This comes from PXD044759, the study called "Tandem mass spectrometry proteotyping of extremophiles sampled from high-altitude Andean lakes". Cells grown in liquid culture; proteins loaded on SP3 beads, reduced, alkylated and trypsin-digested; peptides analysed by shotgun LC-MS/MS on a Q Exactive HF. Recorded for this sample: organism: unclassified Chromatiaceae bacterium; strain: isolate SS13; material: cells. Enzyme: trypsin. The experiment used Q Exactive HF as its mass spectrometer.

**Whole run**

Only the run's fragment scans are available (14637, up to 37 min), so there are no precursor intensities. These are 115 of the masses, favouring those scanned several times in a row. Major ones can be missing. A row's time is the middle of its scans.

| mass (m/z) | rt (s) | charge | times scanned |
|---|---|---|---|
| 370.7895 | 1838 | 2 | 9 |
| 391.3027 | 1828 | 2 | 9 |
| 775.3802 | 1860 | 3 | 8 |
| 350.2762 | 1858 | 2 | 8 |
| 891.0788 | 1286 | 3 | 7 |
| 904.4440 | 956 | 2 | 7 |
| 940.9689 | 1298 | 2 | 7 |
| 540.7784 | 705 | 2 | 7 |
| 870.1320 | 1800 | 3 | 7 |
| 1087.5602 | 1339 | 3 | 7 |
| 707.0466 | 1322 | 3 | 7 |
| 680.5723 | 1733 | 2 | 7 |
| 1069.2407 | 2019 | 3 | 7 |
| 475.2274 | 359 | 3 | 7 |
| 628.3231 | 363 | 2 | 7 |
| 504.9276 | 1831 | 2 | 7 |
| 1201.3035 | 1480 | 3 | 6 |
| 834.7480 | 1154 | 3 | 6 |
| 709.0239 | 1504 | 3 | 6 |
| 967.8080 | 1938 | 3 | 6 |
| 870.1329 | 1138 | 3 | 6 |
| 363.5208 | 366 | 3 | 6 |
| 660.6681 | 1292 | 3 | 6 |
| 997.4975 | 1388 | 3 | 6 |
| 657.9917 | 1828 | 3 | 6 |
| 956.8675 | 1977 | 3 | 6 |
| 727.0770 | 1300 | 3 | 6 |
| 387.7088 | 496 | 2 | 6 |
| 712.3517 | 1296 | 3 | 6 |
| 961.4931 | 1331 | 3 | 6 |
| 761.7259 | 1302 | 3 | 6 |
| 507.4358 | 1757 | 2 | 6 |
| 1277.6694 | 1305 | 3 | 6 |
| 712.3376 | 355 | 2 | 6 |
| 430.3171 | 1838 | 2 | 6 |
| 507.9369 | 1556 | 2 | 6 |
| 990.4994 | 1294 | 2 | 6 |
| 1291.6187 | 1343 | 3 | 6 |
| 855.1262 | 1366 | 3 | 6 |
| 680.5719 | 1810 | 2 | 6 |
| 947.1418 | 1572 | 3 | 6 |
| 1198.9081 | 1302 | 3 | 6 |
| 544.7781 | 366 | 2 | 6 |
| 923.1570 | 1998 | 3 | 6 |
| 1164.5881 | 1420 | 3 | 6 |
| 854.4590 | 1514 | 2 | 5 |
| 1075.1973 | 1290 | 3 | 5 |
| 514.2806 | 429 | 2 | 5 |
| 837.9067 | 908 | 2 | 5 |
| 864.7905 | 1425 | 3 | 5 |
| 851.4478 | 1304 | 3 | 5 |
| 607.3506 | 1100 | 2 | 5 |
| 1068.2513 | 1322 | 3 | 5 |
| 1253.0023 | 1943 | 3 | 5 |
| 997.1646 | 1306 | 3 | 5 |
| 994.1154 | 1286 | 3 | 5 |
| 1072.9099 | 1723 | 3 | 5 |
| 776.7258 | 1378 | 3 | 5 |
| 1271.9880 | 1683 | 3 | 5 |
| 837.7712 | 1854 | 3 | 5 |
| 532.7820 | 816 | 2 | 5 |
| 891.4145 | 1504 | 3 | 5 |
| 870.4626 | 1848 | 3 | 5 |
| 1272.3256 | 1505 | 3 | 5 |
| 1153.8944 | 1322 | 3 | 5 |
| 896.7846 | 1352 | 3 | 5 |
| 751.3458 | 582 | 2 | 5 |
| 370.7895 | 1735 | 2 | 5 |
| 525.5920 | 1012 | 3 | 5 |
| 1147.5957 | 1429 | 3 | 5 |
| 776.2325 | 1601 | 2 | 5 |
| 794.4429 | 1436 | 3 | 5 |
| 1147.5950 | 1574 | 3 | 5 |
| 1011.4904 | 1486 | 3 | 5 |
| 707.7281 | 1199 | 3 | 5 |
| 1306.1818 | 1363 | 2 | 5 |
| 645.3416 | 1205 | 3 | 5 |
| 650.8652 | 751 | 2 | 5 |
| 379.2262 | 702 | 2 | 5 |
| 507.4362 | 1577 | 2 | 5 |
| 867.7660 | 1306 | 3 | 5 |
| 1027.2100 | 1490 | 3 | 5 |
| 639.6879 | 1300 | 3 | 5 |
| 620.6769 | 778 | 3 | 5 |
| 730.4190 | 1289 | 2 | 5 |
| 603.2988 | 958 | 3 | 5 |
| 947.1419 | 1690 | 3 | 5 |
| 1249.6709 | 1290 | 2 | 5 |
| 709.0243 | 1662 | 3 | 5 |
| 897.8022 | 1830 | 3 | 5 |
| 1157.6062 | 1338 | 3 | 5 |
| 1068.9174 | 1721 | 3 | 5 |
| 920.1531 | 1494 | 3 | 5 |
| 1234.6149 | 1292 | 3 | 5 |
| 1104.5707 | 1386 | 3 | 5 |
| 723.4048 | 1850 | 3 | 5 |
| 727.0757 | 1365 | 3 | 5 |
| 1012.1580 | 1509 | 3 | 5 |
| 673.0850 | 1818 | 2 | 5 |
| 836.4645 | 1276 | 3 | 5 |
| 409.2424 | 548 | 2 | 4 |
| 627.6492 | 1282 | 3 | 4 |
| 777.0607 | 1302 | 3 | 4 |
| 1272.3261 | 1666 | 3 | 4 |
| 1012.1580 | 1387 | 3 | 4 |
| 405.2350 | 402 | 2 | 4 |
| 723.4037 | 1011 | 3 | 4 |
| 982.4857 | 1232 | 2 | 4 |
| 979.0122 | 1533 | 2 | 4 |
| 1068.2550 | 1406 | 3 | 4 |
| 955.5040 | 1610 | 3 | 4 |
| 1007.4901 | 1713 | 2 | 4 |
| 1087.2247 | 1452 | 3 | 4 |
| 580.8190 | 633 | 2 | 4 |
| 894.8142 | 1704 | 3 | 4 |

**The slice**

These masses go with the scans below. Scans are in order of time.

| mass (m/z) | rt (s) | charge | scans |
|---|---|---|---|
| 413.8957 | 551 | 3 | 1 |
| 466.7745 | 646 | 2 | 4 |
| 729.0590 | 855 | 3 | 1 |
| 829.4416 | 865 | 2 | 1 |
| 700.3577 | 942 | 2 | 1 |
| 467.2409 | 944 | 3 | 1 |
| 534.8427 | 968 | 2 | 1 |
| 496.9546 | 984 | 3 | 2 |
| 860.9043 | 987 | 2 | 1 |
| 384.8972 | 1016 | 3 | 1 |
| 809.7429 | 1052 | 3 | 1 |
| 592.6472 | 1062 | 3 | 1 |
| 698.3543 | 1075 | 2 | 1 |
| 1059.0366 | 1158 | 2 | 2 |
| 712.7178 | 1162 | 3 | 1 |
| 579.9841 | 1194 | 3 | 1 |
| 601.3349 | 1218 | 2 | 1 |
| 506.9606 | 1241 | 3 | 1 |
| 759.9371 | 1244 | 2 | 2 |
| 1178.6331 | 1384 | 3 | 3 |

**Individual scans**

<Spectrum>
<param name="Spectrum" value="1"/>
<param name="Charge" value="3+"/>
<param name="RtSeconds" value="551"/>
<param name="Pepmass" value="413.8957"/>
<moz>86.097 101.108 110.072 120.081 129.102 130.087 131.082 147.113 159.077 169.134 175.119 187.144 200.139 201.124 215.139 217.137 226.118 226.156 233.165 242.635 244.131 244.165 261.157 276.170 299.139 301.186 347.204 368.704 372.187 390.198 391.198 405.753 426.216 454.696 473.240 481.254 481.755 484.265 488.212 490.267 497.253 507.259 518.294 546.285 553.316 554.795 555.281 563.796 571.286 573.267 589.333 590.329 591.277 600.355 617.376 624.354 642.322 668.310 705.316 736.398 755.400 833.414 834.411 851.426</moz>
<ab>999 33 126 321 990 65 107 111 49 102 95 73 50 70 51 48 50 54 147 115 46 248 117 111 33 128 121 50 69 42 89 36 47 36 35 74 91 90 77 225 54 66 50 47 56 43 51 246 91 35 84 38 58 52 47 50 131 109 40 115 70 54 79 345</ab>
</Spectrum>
Top hit: IFKDFAKENK
P(correct): 0.90
Other possibilities: LFKDFAKENK [0.10]
The sequence fits with Ile and with Leu.
Fragment assignments (first sequence): y1 = 147.113; y2^2 = 131.082; y3 = 390.198; y4 = 518.294; y5 = 589.333; y6 = 736.398; y6^2 = 368.704; y7 = 851.426; y7^2 = 426.216; y9^2 = 563.796; b2 = 261.157; b8^2 = 490.267; y1-18 = 129.102; y1-17 = 130.087; y2-17 = 244.131; y3-18 = 372.187; y7-18 = 833.414; y9-18^2 = 554.795; y9-17^2 = 555.281; b8-17^2 = 481.755; a2 = 233.165; int(AK) = 200.139; int(FK) = 276.170; int(FKD) = 391.198; imm(L/I) = 86.097; imm(K) = 101.108; imm(F) = 120.081
Likely also present: ARVEDALHATR (3+, m/z 413.56): y1 = 175.119; y3 = 347.204; y4 = 484.265; b5 = 571.286; b6 = 642.322

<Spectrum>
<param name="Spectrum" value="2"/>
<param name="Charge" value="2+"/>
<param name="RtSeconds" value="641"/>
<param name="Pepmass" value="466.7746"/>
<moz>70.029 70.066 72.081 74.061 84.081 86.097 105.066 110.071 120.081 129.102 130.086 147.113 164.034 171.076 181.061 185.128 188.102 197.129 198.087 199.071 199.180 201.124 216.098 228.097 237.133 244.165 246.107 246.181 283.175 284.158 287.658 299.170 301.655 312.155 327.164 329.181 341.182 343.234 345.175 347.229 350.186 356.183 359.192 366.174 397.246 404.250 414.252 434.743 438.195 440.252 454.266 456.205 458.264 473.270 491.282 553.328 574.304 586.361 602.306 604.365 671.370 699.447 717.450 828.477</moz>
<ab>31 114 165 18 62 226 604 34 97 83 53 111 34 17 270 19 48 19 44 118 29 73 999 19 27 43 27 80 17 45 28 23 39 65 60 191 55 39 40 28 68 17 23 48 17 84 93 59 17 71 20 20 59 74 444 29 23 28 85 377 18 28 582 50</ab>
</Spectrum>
Top hit: SQLISGTVK
P(correct): 0.99
Fragment assignments: y1 = 147.113; y2 = 246.181; y3 = 347.229; y4 = 404.250; y5 = 491.282; y6 = 604.365; y7 = 717.450; b2 = 216.098; b3 = 329.181; y1-18 = 129.102; y1-17 = 130.086; y5-18 = 473.270; y6-18 = 586.361; y8-17 = 828.477; y8-18^2 = 414.252; b2-18 = 198.087; b2-17 = 199.071; b3-17 = 312.155; a2 = 188.102; prec-17^2 = 458.264; int(IS) = 201.124; int(SGT-18) = 228.097; int(SGT) = 246.107; int(SGTV) = 345.175; int(ISGT) = 359.192; imm(V) = 72.081; imm(T) = 74.061; imm(K-17) = 84.081; imm(L/I) = 86.097

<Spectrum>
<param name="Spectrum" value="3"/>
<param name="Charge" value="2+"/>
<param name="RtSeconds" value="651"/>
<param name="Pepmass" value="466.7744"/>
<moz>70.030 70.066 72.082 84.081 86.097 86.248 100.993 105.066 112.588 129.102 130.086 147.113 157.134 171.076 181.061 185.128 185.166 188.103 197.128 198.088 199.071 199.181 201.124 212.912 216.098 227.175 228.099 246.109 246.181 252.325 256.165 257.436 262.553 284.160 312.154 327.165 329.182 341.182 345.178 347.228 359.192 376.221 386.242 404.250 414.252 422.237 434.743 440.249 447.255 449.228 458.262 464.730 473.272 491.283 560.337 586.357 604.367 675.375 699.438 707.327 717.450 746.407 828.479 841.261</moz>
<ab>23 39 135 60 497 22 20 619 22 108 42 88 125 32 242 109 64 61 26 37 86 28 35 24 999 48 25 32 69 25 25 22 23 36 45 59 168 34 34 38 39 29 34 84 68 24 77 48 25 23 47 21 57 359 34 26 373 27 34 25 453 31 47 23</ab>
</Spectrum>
Same precursor as scan 2 and at about the same time. Shared peaks include that scan's b3, y1, y2, y3, y4, y5, y6 and y7.
Top hit: SQLISGTVK
P(correct): 0.99
Fragment assignments: y1 = 147.113; y2 = 246.181; y3 = 347.228; y4 = 404.250; y5 = 491.283; y6 = 604.367; y7 = 717.450; b2 = 216.098; b3 = 329.182; y1-18 = 129.102; y1-17 = 130.086; y4-18 = 386.242; y5-18 = 473.272; y6-18 = 586.357; y7-18 = 699.438; y8-17 = 828.479; y8-18^2 = 414.252; b2-18 = 198.088; b2-17 = 199.071; b3-17 = 312.154; a2 = 188.103; prec-17^2 = 458.262; int(LI-28) = 199.181; int(IS) = 201.124; int(LI) = 227.175; int(SGT-18) = 228.099; int(SGT) = 246.109; int(SGTV) = 345.178; int(ISGT) = 359.192; imm(V) = 72.082; imm(K-17) = 84.081; imm(L/I) = 86.097

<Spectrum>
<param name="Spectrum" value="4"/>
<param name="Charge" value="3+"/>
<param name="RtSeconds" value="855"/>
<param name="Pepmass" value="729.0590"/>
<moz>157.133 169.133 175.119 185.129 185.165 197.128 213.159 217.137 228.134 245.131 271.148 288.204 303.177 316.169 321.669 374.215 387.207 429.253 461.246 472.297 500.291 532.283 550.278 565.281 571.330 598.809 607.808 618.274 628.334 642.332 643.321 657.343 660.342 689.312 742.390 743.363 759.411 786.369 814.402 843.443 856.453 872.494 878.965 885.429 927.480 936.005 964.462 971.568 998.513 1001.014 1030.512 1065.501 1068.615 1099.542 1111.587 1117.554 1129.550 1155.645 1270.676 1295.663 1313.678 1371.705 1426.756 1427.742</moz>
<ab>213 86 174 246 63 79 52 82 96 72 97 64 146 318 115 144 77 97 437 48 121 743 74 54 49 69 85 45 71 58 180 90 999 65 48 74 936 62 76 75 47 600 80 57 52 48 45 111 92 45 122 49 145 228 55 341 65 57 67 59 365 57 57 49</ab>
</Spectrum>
Top hit: AIMLAADKTDSPVIVQASAGAR
P(correct): 0.99
Fragment assignments: y1 = 175.119; y3 = 303.177; y4 = 374.215; y5 = 461.246; y6 = 532.283; y7 = 660.342; y8 = 759.411; y9 = 872.494; y10 = 971.568; y11 = 1068.615; y12 = 1155.645; y13 = 1270.676; y17^2 = 843.443; y18^2 = 878.965; b2 = 185.129; b3 = 316.169; b4 = 429.253; b5 = 500.291; b6 = 571.330; b11 = 1117.554; b12^2 = 607.808; b13 = 1313.678; b13^2 = 657.343; b14 = 1426.756; y7-18 = 642.332; y7-17 = 643.321; y7-18^2 = 321.669; y8-17 = 742.390; b11-18 = 1099.542; b11-18^2 = 550.278; b12-18^2 = 598.809; b13-18 = 1295.663; a2 = 157.133; a5 = 472.297; int(PV-28) = 169.133; int(VI-28) = 185.165; int(PV) = 197.128; int(VI) = 213.159; int(IM-28) = 217.137; int(VQ) = 228.134; int(IM) = 245.131; int(MLAA) = 387.207

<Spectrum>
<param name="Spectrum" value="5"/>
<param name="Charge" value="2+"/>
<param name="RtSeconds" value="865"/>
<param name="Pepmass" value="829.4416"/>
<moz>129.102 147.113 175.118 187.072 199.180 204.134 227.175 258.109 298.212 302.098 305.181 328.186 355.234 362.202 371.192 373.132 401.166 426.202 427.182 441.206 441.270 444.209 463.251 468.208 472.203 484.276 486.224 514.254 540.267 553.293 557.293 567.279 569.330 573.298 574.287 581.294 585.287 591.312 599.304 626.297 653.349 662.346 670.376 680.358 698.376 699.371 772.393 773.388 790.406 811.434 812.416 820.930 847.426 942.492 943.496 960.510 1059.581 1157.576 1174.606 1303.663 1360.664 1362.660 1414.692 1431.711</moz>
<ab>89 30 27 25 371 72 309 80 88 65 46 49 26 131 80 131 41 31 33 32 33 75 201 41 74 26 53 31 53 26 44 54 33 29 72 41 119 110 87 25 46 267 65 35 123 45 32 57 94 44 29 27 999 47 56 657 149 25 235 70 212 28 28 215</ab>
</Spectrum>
Top hit: LLAGEDVLGQAQTGTGK
P(correct): 0.99
Fragment assignments: y1 = 147.113; y2 = 204.134; y3 = 305.181; y4 = 362.202; y5 = 463.251; y6 = 591.312; y7 = 662.346; y8 = 790.406; y9 = 847.426; y10 = 960.510; y11 = 1059.581; y12 = 1174.606; y14 = 1360.664; y15 = 1431.711; b2 = 227.175; b3 = 298.212; b4 = 355.234; b5 = 484.276; b6 = 599.304; b7 = 698.376; y1-18 = 129.102; y6-18 = 573.298; y6-17 = 574.287; y8-18 = 772.393; y10-18 = 942.492; y12-17 = 1157.576; y15-17 = 1414.692; b6-18 = 581.294; b7-18 = 680.358; a2 = 199.180; a7 = 670.376; prec-17^2 = 820.930; int(GE) = 187.072; int(AGE) = 258.109; int(GED) = 302.098; int(DVL) = 328.186; int(LAGE) = 371.192; int(GEDV) = 401.166; y10-18 13C = 943.496

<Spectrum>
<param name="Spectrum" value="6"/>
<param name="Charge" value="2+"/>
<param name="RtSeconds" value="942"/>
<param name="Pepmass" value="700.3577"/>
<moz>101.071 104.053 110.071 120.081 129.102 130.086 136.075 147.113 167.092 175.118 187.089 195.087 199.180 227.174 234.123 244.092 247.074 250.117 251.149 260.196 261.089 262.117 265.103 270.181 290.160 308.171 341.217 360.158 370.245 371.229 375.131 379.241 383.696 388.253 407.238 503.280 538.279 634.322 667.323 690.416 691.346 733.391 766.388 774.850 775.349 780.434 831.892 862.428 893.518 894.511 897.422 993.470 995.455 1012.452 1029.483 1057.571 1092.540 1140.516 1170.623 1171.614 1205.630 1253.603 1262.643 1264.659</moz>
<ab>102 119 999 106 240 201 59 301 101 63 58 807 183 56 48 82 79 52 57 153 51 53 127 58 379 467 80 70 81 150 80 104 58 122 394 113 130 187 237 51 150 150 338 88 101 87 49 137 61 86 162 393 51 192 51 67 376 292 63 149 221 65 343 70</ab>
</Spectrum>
Top hit: HGIVMEVMDQIK
P(correct): 0.99
Fragment assignments: y1 = 147.113; y2 = 260.196; y3 = 388.253; y4 = 503.280; y5 = 634.322; y6 = 733.391; y7 = 862.428; y8 = 993.470; y9 = 1092.540; y10 = 1205.630; y11 = 1262.643; b2 = 195.087; b3 = 308.171; b4 = 407.238; b5 = 538.279; b6 = 667.323; b7 = 766.388; b7^2 = 383.696; b8 = 897.422; b9 = 1012.452; b10 = 1140.516; b11 = 1253.603; y1-18 = 129.102; y1-17 = 130.086; y3-18 = 370.245; y3-17 = 371.229; b3-18 = 290.160; a2 = 167.092; a4 = 379.241; prec-18^2 = 691.346; int(DQ) = 244.092; int(MD) = 247.074; int(ME) = 261.089; int(GIV) = 270.181; int(VME) = 360.158; int(MDQ) = 375.131; imm(Q) = 101.071; imm(M) = 104.053; imm(H) = 110.071

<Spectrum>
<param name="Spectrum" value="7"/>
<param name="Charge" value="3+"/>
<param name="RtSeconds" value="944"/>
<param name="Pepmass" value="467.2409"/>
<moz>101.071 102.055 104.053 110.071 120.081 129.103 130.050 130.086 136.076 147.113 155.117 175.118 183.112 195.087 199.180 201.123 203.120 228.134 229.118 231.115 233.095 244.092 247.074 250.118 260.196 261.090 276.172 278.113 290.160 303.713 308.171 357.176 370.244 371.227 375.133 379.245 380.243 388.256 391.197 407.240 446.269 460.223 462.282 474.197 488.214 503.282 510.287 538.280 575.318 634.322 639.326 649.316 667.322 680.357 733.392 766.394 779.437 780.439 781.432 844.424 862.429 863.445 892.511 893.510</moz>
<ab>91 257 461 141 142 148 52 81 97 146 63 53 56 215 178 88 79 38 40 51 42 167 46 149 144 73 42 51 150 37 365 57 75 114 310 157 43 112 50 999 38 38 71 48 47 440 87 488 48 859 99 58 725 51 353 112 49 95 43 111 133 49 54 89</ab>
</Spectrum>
Same neutral mass as scan 6, in a different charge state and at about the same time. Recurring here: scan 6's b7, y1, y2, y3, y4, y5, y6 and y7.
Top hit: HGIVMEVMDQIK
P(correct): 0.99
Fragment assignments: y1 = 147.113; y2 = 260.196; y3 = 388.256; y4 = 503.282; y5 = 634.322; y6 = 733.392; y7 = 862.429; b2 = 195.087; b3 = 308.171; b4 = 407.240; b5 = 538.280; b6 = 667.322; b7 = 766.394; y1-18 = 129.103; y1-17 = 130.086; y3-18 = 370.244; y3-17 = 371.227; y7-18 = 844.424; b3-18 = 290.160; b6-18 = 649.316; a4 = 379.245; a5 = 510.287; a6 = 639.326; int(EV-28) = 201.123; int(VM-28) = 203.120; int(EV) = 229.118; int(VM) = 231.115; int(ME-28) = 233.095; int(DQ) = 244.092; int(MD) = 247.074; int(ME) = 261.090; int(DQI) = 357.176; int(MDQ) = 375.133; int(MDQI) = 488.214; imm(Q) = 101.071; imm(E) = 102.055; imm(M) = 104.053; imm(H) = 110.071

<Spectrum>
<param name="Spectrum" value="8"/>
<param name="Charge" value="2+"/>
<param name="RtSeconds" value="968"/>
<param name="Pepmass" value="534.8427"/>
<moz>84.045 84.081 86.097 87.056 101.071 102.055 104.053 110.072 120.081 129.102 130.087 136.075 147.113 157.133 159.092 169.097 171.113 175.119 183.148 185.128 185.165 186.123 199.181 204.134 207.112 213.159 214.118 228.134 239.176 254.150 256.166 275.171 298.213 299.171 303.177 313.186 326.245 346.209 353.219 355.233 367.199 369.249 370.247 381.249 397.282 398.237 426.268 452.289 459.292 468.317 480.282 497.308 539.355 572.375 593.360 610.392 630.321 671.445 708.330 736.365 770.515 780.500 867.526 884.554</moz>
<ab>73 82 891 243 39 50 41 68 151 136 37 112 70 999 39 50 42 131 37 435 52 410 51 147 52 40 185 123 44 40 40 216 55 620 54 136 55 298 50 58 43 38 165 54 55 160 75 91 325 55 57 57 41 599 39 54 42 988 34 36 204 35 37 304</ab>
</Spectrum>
Top hit: ALNVVILAAGK
P(correct): 0.99
Fragment assignments: y1 = 147.113; y2 = 204.134; y3 = 275.171; y4 = 346.209; y5 = 459.292; y6 = 572.375; y7 = 671.445; y8 = 770.515; y9 = 884.554; b2 = 185.128; b3 = 299.171; b4 = 398.237; b5 = 497.308; b6 = 610.392; y1-18 = 129.102; y1-17 = 130.087; y2-18 = 186.123; y9-17 = 867.526; b5-17 = 480.282; b6-17 = 593.360; a2 = 157.133; a4 = 370.247; int(VI-28) = 185.165; int(VI) = 213.159; int(NV) = 214.118; int(LN) = 228.134; int(LAA) = 256.166; int(ILA) = 298.213; int(NVV) = 313.186; int(VIL) = 326.245; int(ILAA) = 369.249; int(VILA) = 397.282; int(LNVV) = 426.268; imm(K-17) = 84.081; imm(L/I) = 86.097; imm(N) = 87.056

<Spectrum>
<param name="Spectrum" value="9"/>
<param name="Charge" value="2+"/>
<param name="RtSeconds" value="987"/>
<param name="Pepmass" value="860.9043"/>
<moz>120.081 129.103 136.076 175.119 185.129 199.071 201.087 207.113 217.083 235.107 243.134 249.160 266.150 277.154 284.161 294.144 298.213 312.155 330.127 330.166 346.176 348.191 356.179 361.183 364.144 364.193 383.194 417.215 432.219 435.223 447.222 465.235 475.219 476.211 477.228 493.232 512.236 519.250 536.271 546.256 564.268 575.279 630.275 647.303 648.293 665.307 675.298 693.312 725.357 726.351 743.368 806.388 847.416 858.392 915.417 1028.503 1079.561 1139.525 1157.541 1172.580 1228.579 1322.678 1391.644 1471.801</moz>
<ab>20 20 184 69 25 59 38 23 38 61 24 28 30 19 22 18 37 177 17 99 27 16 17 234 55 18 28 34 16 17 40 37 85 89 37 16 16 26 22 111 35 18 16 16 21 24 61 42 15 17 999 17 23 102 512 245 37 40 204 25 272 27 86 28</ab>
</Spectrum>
Top hit: ESLYAELGDPAVDGER
P(correct): 0.99
Fragment assignments: y1 = 175.119; y3 = 361.183; y4 = 476.211; y5 = 575.279; y7 = 743.368; y8 = 858.392; y9 = 915.417; y10 = 1028.503; y11 = 1157.541; y12 = 1228.579; y13 = 1391.644; b2 = 217.083; b3 = 330.166; b4 = 493.232; b5 = 564.268; b6 = 693.312; b7 = 806.388; y7-18 = 725.357; y11-18 = 1139.525; b2-18 = 199.071; b3-18 = 312.155; b4-18 = 475.219; b5-18 = 546.256; b6-18 = 675.298; a4 = 465.235; a5 = 536.271; int(AE) = 201.087; int(YA-28) = 207.113; int(YA) = 235.107; int(EL) = 243.134; int(LY-28) = 249.160; int(LY) = 277.154; int(LYA) = 348.191; int(LGDP) = 383.194; int(SLYA) = 435.223; imm(Y) = 136.076

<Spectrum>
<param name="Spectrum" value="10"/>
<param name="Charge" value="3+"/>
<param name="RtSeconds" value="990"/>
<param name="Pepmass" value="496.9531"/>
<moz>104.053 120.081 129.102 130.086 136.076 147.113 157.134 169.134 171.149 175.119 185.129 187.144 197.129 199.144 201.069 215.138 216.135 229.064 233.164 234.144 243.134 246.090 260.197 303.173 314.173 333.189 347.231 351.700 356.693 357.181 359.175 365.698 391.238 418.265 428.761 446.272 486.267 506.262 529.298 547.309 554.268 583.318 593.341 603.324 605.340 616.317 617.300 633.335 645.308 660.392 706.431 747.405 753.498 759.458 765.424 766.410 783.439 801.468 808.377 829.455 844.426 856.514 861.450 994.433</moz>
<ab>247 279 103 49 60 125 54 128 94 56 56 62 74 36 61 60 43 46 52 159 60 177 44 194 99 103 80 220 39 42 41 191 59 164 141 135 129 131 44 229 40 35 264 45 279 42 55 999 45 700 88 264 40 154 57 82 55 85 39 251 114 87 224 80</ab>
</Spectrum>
Top hit: LRESFPVLEAISK
P(correct): 0.99
Fragment assignments: y1 = 147.113; y2 = 234.144; y3 = 347.231; y4 = 418.265; y5 = 547.309; y6 = 660.392; y7 = 759.458; y8 = 856.514; y8^2 = 428.761; b4 = 486.267; b5 = 633.335; b6^2 = 365.698; b7 = 829.455; y1-18 = 129.102; y1-17 = 130.086; y2-18 = 216.135; y5-18 = 529.298; b6-18^2 = 356.693; b6-17^2 = 357.181; a5 = 605.340; int(AI-28) = 157.134; int(PV-28) = 169.134; int(AI) = 185.129; int(PV) = 197.129; int(LE-28) = 215.138; int(LE) = 243.134; int(LEA) = 314.173; imm(F) = 120.081

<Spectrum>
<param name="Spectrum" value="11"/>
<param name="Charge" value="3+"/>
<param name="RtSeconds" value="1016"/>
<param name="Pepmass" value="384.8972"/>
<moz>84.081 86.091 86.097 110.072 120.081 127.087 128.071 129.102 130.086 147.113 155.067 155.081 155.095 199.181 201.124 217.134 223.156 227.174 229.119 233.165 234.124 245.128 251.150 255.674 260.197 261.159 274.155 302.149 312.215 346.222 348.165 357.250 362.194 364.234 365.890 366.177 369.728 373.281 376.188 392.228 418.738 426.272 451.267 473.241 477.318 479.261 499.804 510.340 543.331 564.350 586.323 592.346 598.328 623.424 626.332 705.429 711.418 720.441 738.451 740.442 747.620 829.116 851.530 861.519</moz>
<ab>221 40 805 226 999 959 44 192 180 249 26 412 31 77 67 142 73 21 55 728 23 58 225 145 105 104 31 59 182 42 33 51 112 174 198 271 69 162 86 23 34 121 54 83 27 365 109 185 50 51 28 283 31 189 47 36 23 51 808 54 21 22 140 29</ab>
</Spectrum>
Top hit: GPFIDLHLLK
P(correct): 0.75
Other possibilities: GPFLDLHLLK [0.25]
The sequence fits with Ile and with Leu.
Fragment assignments (first sequence): y1 = 147.113; y2 = 260.197; y3 = 373.281; y4 = 510.340; y4^2 = 255.674; y5 = 623.424; y5^2 = 312.215; y6 = 738.451; y6^2 = 369.728; y7 = 851.530; y7^2 = 426.272; y8^2 = 499.804; y9^3 = 365.890; b2 = 155.081; b3 = 302.149; y1-18 = 129.102; y1-17 = 130.086; y6-18 = 720.441; a2 = 127.087; a3 = 274.155; int(LL-28) = 199.181; int(ID-28) = 201.124; int(PF-28) = 217.134; int(LH-28) = 223.156; int(LL) = 227.174; int(ID) = 229.119; int(FI-28) = 233.165; int(PF) = 245.128; int(LH) = 251.150; int(FI) = 261.159; int(LHL) = 364.234; int(DLH) = 366.177; int(FID) = 376.188; int(PFID) = 473.241; int(LHLL) = 477.318; int(IDLH) = 479.261; int(PFIDL) = 586.323; imm(K-17) = 84.081; imm(L/I) = 86.097; imm(H) = 110.072; imm(F) = 120.081

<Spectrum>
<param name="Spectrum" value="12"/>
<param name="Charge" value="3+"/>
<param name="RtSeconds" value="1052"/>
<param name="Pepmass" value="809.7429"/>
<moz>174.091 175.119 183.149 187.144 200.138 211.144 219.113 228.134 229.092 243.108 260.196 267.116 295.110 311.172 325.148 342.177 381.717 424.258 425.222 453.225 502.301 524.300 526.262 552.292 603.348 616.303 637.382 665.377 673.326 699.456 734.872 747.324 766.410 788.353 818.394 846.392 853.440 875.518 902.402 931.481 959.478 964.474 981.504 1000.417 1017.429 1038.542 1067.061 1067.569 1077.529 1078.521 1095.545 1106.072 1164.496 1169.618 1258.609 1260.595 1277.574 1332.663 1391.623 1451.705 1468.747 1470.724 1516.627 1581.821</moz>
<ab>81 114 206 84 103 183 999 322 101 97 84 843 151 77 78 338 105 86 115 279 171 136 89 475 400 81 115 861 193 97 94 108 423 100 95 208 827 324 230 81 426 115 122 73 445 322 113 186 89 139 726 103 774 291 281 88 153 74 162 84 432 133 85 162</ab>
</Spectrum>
Top hit: YMPAFHVLPLYGGQSYTNQLK
P(correct): 0.99
Fragment assignments: y2 = 260.196; y4 = 502.301; y5 = 603.348; y6 = 766.410; y7 = 853.440; y8 = 981.504; y10 = 1095.545; y11 = 1258.609; y13 = 1468.747; y13^2 = 734.872; y14 = 1581.821; y19^2 = 1067.061; b2 = 295.110; b6 = 747.324; b7 = 846.392; b8 = 959.478; b10 = 1169.618; b11 = 1332.663; y8-17 = 964.474; y10-18 = 1077.529; y10-17 = 1078.521; y13-17 = 1451.705; b9-18 = 1038.542; a2 = 267.116; a8 = 931.481; int(LP-28) = 183.149; int(LP) = 211.144; int(AF) = 219.113; int(NQ) = 243.108; int(PAFH) = 453.225; int(PAFHV) = 552.292; int(PAFHVL) = 665.377; y19^2 13C = 1067.569

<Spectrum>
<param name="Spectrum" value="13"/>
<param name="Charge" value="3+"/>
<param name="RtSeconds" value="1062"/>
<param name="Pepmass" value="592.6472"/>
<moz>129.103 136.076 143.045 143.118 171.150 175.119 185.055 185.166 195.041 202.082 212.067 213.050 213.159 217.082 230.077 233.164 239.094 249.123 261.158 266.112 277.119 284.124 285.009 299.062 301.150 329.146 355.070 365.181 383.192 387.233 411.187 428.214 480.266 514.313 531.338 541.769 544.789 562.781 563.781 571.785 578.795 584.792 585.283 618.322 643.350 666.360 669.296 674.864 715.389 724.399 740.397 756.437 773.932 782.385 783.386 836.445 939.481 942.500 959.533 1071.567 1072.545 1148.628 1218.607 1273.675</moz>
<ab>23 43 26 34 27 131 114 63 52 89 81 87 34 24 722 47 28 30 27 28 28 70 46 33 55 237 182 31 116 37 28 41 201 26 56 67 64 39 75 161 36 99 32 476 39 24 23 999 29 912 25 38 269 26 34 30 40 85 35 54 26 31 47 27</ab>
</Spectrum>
Top hit: DNVVIFEGELESLRR
P(correct): 0.99
Fragment assignments: y1 = 175.119; y4 = 531.338; y6^2 = 387.233; y8 = 959.533; y8^2 = 480.266; y9^2 = 544.789; y10^2 = 618.322; y11^2 = 674.864; y12^2 = 724.399; y13^2 = 773.932; b2 = 230.077; b3 = 329.146; b4 = 428.214; y4-17 = 514.313; y5-17 = 643.350; y6-17 = 756.437; y8-17 = 942.500; y10-17 = 1218.607; y12-18^2 = 715.389; b2-18 = 212.067; b2-17 = 213.050; b4-17 = 411.187; a2 = 202.082; a3 = 301.150; int(VI-28) = 185.166; int(VI) = 213.159; int(ES) = 217.082; int(IF-28) = 233.164; int(FE-28) = 249.123; int(IF) = 261.158; int(FE) = 277.119

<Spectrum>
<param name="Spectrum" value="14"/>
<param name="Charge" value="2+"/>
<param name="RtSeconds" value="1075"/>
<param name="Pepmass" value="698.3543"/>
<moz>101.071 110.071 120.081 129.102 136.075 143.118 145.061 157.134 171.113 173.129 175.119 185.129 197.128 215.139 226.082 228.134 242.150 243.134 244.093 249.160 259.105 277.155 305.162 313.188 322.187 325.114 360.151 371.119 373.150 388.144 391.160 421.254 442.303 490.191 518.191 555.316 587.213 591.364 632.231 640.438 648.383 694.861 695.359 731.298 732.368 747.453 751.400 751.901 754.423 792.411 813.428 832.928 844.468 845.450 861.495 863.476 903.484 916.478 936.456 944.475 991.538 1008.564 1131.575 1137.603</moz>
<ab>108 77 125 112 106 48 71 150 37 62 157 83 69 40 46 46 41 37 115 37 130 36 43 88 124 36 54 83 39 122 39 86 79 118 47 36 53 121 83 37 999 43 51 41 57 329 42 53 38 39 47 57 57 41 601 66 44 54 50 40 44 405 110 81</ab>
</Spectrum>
Top hit: SGNEFNVGGIVFR
P(correct): 0.95
Fragment assignments: y1 = 175.119; y2 = 322.187; y3 = 421.254; y5 = 591.364; y6 = 648.383; y7 = 747.453; y8 = 861.495; y9 = 1008.564; y10 = 1137.603; b2 = 145.061; b3 = 259.105; b4 = 388.144; y2-17 = 305.162; y8-17 = 844.468; y9-17 = 991.538; b4-17 = 371.119; b5-17 = 518.191; b6-17 = 632.231; b7-17 = 731.298; a4 = 360.151; int(GI-28) = 143.118; int(GI) = 171.113; int(NE-18) = 226.082; int(GGI) = 228.134; int(NE) = 244.093; int(NEF-18) = 373.150; int(NEF) = 391.160; imm(F) = 120.081

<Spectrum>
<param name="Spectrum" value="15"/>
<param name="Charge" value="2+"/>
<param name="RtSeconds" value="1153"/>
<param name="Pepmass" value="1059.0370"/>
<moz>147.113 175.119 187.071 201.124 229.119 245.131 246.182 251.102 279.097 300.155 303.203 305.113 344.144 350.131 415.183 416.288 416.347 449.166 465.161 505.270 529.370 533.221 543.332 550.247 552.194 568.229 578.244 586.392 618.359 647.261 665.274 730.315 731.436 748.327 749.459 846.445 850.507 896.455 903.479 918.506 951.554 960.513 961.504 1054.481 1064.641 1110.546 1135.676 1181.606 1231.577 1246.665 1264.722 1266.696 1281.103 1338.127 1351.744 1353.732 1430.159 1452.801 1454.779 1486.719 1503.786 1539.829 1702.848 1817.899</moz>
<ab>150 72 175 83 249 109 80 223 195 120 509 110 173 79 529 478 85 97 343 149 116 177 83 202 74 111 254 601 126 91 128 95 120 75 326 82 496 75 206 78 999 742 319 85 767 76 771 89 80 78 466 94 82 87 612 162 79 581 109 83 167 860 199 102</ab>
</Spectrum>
Top hit: ADIDYSTSEALTTYGIIGVK
P(correct): 0.99
Fragment assignments: y1 = 147.113; y2 = 246.182; y3 = 303.203; y4 = 416.288; y5 = 529.370; y6 = 586.392; y7 = 749.459; y8 = 850.507; y9 = 951.554; y10 = 1064.641; y11 = 1135.676; y12 = 1264.722; y13 = 1351.744; y14 = 1452.801; y15 = 1539.829; y17 = 1817.899; b2 = 187.071; b3 = 300.155; b4 = 415.183; b5 = 578.244; b6 = 665.274; b6-18 = 647.261; b7-18 = 748.327; a5 = 550.247; int(DI-28) = 201.124; int(DI) = 229.119; int(YS) = 251.102; int(DY) = 279.097; int(DID) = 344.144

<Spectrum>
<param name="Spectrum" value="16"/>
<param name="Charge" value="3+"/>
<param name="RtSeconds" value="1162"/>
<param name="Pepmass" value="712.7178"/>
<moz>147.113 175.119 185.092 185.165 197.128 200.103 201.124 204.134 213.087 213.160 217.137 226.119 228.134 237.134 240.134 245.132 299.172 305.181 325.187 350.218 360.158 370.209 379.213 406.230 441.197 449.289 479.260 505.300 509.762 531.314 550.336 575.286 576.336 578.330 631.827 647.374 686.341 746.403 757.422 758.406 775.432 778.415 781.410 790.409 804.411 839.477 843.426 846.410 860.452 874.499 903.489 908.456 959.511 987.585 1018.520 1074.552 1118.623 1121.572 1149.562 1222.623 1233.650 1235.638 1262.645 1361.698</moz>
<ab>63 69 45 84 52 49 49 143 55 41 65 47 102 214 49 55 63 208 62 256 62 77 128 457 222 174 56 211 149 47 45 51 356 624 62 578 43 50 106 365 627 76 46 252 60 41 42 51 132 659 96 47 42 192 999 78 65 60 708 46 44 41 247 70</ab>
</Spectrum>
Top hit: VHIVEPDLDMLVQAAVTTGK
P(correct): 0.99
Fragment assignments: y1 = 147.113; y2 = 204.134; y3 = 305.181; y4 = 406.230; y5 = 505.300; y6 = 576.336; y7 = 647.374; y8 = 775.432; y9 = 874.499; y10 = 987.585; y11 = 1118.623; y12 = 1233.650; b2 = 237.134; b3 = 350.218; b4 = 449.289; b5 = 578.330; b7 = 790.409; b8 = 903.489; b9 = 1018.520; b9^2 = 509.762; b10 = 1149.562; b10^2 = 575.286; b11 = 1262.645; b11^2 = 631.827; y8-18 = 757.422; y8-17 = 758.406; y8-18^2 = 379.213; a5 = 550.336; a10 = 1121.572; int(PD-28) = 185.092; int(IV-28) = 185.165; int(QA) = 200.103; int(VT) = 201.124; int(PD) = 213.087; int(IV) = 213.160; int(ML-28) = 217.137; int(VQ) = 228.134; int(ML) = 245.132; int(VQA) = 299.172; int(LDM) = 360.158; int(VQAA) = 370.209; int(VEPD) = 441.197; int(HIVE) = 479.260

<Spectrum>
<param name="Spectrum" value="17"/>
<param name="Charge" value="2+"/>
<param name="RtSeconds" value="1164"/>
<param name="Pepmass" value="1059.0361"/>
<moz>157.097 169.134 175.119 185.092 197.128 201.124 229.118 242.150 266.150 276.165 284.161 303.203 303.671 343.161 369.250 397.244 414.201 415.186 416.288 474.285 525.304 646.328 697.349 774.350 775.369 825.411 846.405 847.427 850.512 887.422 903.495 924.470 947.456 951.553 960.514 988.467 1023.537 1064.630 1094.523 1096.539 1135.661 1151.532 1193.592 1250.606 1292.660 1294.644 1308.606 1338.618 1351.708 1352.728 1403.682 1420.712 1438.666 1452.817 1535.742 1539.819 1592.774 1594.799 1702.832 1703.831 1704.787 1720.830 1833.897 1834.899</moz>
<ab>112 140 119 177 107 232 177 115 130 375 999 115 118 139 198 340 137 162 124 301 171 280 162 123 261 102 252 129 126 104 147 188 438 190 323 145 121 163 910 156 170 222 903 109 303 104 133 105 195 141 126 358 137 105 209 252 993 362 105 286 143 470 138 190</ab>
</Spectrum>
Same precursor as scan 15 and at about the same time. Recurring here: that scan's y3, y4, y8, y9, y10, y11, y14 and y15.
Top hit: ADIDYSTSEALTTYGIIGVK
P(correct): 0.90
Fragment assignments: y3 = 303.203; y4 = 416.288; y8 = 850.512; y9 = 951.553; y10 = 1064.630; y11 = 1135.661; y14 = 1452.817; y15 = 1539.819; y19^2 = 1023.537; b4 = 415.186

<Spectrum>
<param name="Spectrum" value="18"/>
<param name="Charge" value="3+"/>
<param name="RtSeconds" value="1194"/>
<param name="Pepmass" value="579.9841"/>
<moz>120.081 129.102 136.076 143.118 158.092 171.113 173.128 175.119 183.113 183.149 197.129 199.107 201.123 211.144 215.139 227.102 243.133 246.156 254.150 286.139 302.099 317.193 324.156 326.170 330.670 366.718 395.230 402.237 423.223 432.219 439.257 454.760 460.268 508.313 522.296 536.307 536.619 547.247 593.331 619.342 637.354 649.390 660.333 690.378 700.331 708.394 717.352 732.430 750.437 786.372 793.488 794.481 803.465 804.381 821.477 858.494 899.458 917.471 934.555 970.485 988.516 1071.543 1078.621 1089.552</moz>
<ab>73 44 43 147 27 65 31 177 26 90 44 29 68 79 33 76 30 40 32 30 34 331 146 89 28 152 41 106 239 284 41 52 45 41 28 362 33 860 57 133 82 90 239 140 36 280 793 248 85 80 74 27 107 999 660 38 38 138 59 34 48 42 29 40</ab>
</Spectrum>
Top hit: IPPEVLTALSGIDDAAR
P(correct): 0.99
Fragment assignments: y1 = 175.119; y2 = 246.156; y3 = 317.193; y4 = 432.219; y5 = 547.247; y6 = 660.333; y6^2 = 330.670; y7 = 717.352; y8 = 804.381; y9 = 917.471; y10 = 988.516; y11 = 1089.552; b2 = 211.144; b5 = 536.307; b6 = 649.390; b7 = 750.437; b8 = 821.477; b9 = 934.555; b11 = 1078.621; y1-17 = 158.092; y7-17 = 700.331; y8-18 = 786.372; y9-18 = 899.458; y10-18 = 970.485; y11-18 = 1071.543; b7-18 = 732.430; b8-18 = 803.465; a2 = 183.149; a5 = 508.313; int(GI-28) = 143.118; int(GI) = 171.113; int(LS-28) = 173.128; int(LS-18) = 183.113; int(LT-18) = 197.129; int(PE-28) = 199.107; int(LS) = 201.123; int(LT) = 215.139; int(PE) = 227.102; int(GID) = 286.139; int(DDA) = 302.099; int(PPE) = 324.156; int(PEV) = 326.170; int(PPEV) = 423.223; int(PEVL) = 439.257; int(PPEVLT) = 637.354

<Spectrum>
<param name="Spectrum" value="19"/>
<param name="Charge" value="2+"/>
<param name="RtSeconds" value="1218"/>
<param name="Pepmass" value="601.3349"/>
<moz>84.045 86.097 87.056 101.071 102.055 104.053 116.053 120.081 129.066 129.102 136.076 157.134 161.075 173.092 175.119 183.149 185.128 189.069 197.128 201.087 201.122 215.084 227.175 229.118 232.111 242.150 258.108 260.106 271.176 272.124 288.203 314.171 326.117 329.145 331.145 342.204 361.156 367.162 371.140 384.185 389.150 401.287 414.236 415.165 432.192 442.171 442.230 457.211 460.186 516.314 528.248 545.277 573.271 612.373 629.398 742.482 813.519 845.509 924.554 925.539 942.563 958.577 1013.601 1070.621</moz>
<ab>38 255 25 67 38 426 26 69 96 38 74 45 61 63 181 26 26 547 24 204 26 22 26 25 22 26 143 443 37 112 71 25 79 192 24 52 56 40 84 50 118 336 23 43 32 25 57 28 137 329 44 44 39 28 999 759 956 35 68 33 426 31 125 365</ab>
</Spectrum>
Top hit: MGAEAILDILR
P(correct): 0.99
Fragment assignments: y1 = 175.119; y2 = 288.203; y3 = 401.287; y4 = 516.314; y5 = 629.398; y6 = 742.482; y7 = 813.519; y8 = 942.563; y9 = 1013.601; y10 = 1070.621; b2 = 189.069; b3 = 260.106; b4 = 389.150; b5 = 460.186; b6 = 573.271; y2-17 = 271.176; y5-17 = 612.373; y8-18 = 924.554; y8-17 = 925.539; b4-18 = 371.140; a2 = 161.075; a3 = 232.111; a4 = 361.156; a5 = 432.192; a6 = 545.277; int(GA-28) = 101.071; int(GA) = 129.066; int(AI-28) = 157.134; int(AE-28) = 173.092; int(AI) = 185.128; int(AE) = 201.087; int(LD-28) = 201.122; int(IL) = 227.175; int(LD) = 229.118; int(GAE) = 258.108; int(AEA) = 272.124; int(EAI) = 314.171; int(GAEA) = 329.145; int(ILD) = 342.204; imm(E-18) = 84.045; imm(L/I) = 86.097; imm(E) = 102.055; imm(M) = 104.053

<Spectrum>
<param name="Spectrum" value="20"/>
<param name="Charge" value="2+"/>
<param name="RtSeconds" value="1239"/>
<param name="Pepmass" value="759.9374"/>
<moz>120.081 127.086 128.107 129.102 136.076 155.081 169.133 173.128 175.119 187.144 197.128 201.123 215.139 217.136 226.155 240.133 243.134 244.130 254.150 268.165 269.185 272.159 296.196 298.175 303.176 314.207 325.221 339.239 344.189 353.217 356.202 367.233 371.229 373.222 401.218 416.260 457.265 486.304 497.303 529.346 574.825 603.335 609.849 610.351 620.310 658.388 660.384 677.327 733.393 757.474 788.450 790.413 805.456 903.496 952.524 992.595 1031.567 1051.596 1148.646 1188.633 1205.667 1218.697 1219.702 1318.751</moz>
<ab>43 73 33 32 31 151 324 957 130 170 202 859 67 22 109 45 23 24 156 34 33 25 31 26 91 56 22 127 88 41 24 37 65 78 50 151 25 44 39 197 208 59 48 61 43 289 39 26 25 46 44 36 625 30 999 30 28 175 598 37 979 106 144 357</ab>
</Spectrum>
Top hit: TVIGPVFFEIIQR
P(correct): 0.99
Fragment assignments: y1 = 175.119; y2 = 303.176; y3 = 416.260; y4 = 529.346; y5 = 658.388; y6 = 805.456; y7 = 952.524; y8 = 1051.596; y9 = 1148.646; y9^2 = 574.825; y10 = 1205.667; y10^2 = 603.335; y11 = 1318.751; b2 = 201.123; b3 = 314.207; b4 = 371.229; y10-17 = 1188.633; b3-18 = 296.196; b4-18 = 353.217; a2 = 173.128; int(GP-28) = 127.086; int(GP) = 155.081; int(PV-28) = 169.133; int(PV) = 197.128; int(EI-28) = 215.139; int(EI) = 243.134; int(GPV) = 254.150; int(IGP) = 268.165; int(VIGP) = 367.233; int(GPVF) = 401.218; int(PVFFE) = 620.310; int(PVFFEI) = 733.393; imm(F) = 120.081

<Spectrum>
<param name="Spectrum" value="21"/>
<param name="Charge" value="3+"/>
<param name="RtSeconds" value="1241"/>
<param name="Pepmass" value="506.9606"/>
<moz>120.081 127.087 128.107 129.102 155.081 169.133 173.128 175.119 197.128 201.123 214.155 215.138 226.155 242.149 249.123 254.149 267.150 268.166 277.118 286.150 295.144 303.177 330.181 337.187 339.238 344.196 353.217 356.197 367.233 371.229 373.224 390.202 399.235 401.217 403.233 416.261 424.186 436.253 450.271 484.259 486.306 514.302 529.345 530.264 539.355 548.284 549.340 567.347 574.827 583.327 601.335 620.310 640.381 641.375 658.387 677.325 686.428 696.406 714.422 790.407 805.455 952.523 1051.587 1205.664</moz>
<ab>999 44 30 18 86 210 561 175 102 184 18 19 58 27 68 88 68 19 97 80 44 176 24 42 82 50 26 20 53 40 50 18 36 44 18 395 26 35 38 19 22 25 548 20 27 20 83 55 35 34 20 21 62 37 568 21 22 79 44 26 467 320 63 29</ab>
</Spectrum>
Same neutral mass as scan 20, at another charge and at about the same time. Shared peaks include that scan's y3, y4, y5, y6, y7, y8, y9^2 and y10.
Top hit: TVIGPVFFEIIQR
P(correct): 0.99
Fragment assignments: y1 = 175.119; y2 = 303.177; y3 = 416.261; y4 = 529.345; y5 = 658.387; y6 = 805.455; y6^2 = 403.233; y7 = 952.523; y8 = 1051.587; y9^2 = 574.827; y10 = 1205.664; b2 = 201.123; b4 = 371.229; b6 = 567.347; b7 = 714.422; y2-17 = 286.150; y3-17 = 399.235; y5-18 = 640.381; b4-18 = 353.217; b5-18 = 450.271; b6-18 = 549.340; b7-18 = 696.406; a2 = 173.128; a6 = 539.355; int(GP-28) = 127.087; int(GP) = 155.081; int(PV-28) = 169.133; int(PV) = 197.128; int(IQ-28) = 214.155; int(IQ) = 242.149; int(FE-28) = 249.123; int(GPV) = 254.149; int(FF-28) = 267.150; int(IGP) = 268.166; int(FE) = 277.118; int(FF) = 295.144; int(PVF) = 344.196; int(VIGP) = 367.233; int(FEI) = 390.202; int(GPVF) = 401.217; int(FFE) = 424.186; int(PVFFE) = 620.310; imm(F) = 120.081

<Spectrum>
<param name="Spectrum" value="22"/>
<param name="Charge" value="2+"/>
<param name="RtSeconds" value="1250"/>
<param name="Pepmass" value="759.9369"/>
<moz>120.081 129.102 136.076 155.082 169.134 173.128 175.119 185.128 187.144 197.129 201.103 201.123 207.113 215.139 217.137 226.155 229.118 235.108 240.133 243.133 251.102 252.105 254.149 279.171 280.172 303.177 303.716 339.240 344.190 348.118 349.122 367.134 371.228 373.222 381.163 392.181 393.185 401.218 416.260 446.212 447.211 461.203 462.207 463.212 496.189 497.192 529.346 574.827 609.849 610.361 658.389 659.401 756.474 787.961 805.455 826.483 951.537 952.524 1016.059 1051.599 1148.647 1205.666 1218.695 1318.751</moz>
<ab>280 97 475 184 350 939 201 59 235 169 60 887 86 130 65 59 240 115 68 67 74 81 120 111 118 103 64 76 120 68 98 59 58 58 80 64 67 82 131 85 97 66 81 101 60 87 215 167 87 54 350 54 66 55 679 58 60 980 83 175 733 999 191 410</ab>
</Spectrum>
Same neutral mass as scan 21, in a different charge state and at about the same time. Shared peaks include that scan's y3, y4, y5, y6, y7, y8, y9^2 and y10.
Top hit: TVIGPVFFEIIQR
P(correct): 0.99
Fragment assignments: y1 = 175.119; y2 = 303.177; y3 = 416.260; y4 = 529.346; y5 = 658.389; y6 = 805.455; y7 = 952.524; y8 = 1051.599; y9 = 1148.647; y9^2 = 574.827; y10 = 1205.666; y11 = 1318.751; b2 = 201.123; b4 = 371.228; a2 = 173.128; int(GP) = 155.082; int(PV-28) = 169.134; int(PV) = 197.129; int(EI-28) = 215.139; int(EI) = 243.133; int(GPV) = 254.149; int(GPVF) = 401.218; imm(F) = 120.081

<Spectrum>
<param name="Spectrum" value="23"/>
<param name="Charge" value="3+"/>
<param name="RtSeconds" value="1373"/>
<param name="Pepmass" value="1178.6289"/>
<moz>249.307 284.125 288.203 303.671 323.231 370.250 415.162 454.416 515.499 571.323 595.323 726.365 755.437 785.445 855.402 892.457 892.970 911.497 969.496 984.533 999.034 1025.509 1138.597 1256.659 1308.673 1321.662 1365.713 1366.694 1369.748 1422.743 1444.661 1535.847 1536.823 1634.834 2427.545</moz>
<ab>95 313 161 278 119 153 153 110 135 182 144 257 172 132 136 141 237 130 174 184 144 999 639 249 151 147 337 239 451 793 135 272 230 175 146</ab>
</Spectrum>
Top hit: VIDSTGALELKDIP(+15.99)GEMLVLGGGIIGLEMGTVYR at M+1
P(correct): 0.65
Other possibilities: VIDSTGALELKDIPGEM(+15.99)LVLGGGIIGLEMGTVYR at M+1 [0.25]
Too few site-determining ions to place the modification firmly.
Fragment assignments (first sequence): y5 = 595.323; y6 = 726.365; y7 = 855.402; y9 = 1025.509; y10 = 1138.597; y12 = 1308.673; y13 = 1365.713; y14 = 1422.743; y15 = 1535.847

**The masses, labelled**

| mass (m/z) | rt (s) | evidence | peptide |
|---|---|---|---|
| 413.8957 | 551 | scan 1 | IFKDFAKENK |
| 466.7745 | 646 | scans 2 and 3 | SQLISGTVK |
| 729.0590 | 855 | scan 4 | AIMLAADKTDSPVIVQASAGAR |
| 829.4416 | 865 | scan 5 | LLAGEDVLGQAQTGTGK |
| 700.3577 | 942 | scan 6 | HGIVMEVMDQIK |
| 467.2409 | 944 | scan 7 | HGIVMEVMDQIK |
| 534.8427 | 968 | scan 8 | ALNVVILAAGK |
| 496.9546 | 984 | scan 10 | LRESFPVLEAISK |
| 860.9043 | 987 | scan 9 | ESLYAELGDPAVDGER |
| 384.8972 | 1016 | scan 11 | GPFIDLHLLK (I or L uncertain) |
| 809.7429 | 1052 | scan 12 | YMPAFHVLPLYGGQSYTNQLK |
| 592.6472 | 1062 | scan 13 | DNVVIFEGELESLRR |
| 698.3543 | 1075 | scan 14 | SGNEFNVGGIVFR |
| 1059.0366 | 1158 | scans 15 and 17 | ADIDYSTSEALTTYGIIGVK |
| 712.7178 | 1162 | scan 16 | VHIVEPDLDMLVQAAVTTGK |
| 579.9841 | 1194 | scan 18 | IPPEVLTALSGIDDAAR |
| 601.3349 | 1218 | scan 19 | MGAEAILDILR |
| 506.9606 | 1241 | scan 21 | TVIGPVFFEIIQR |
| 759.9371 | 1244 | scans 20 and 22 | TVIGPVFFEIIQR |
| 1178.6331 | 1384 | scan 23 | VIDSTGALELKDIP(+15.99)GEMLVLGGGIIGLEMGTVYR at M+1 (site uncertain) |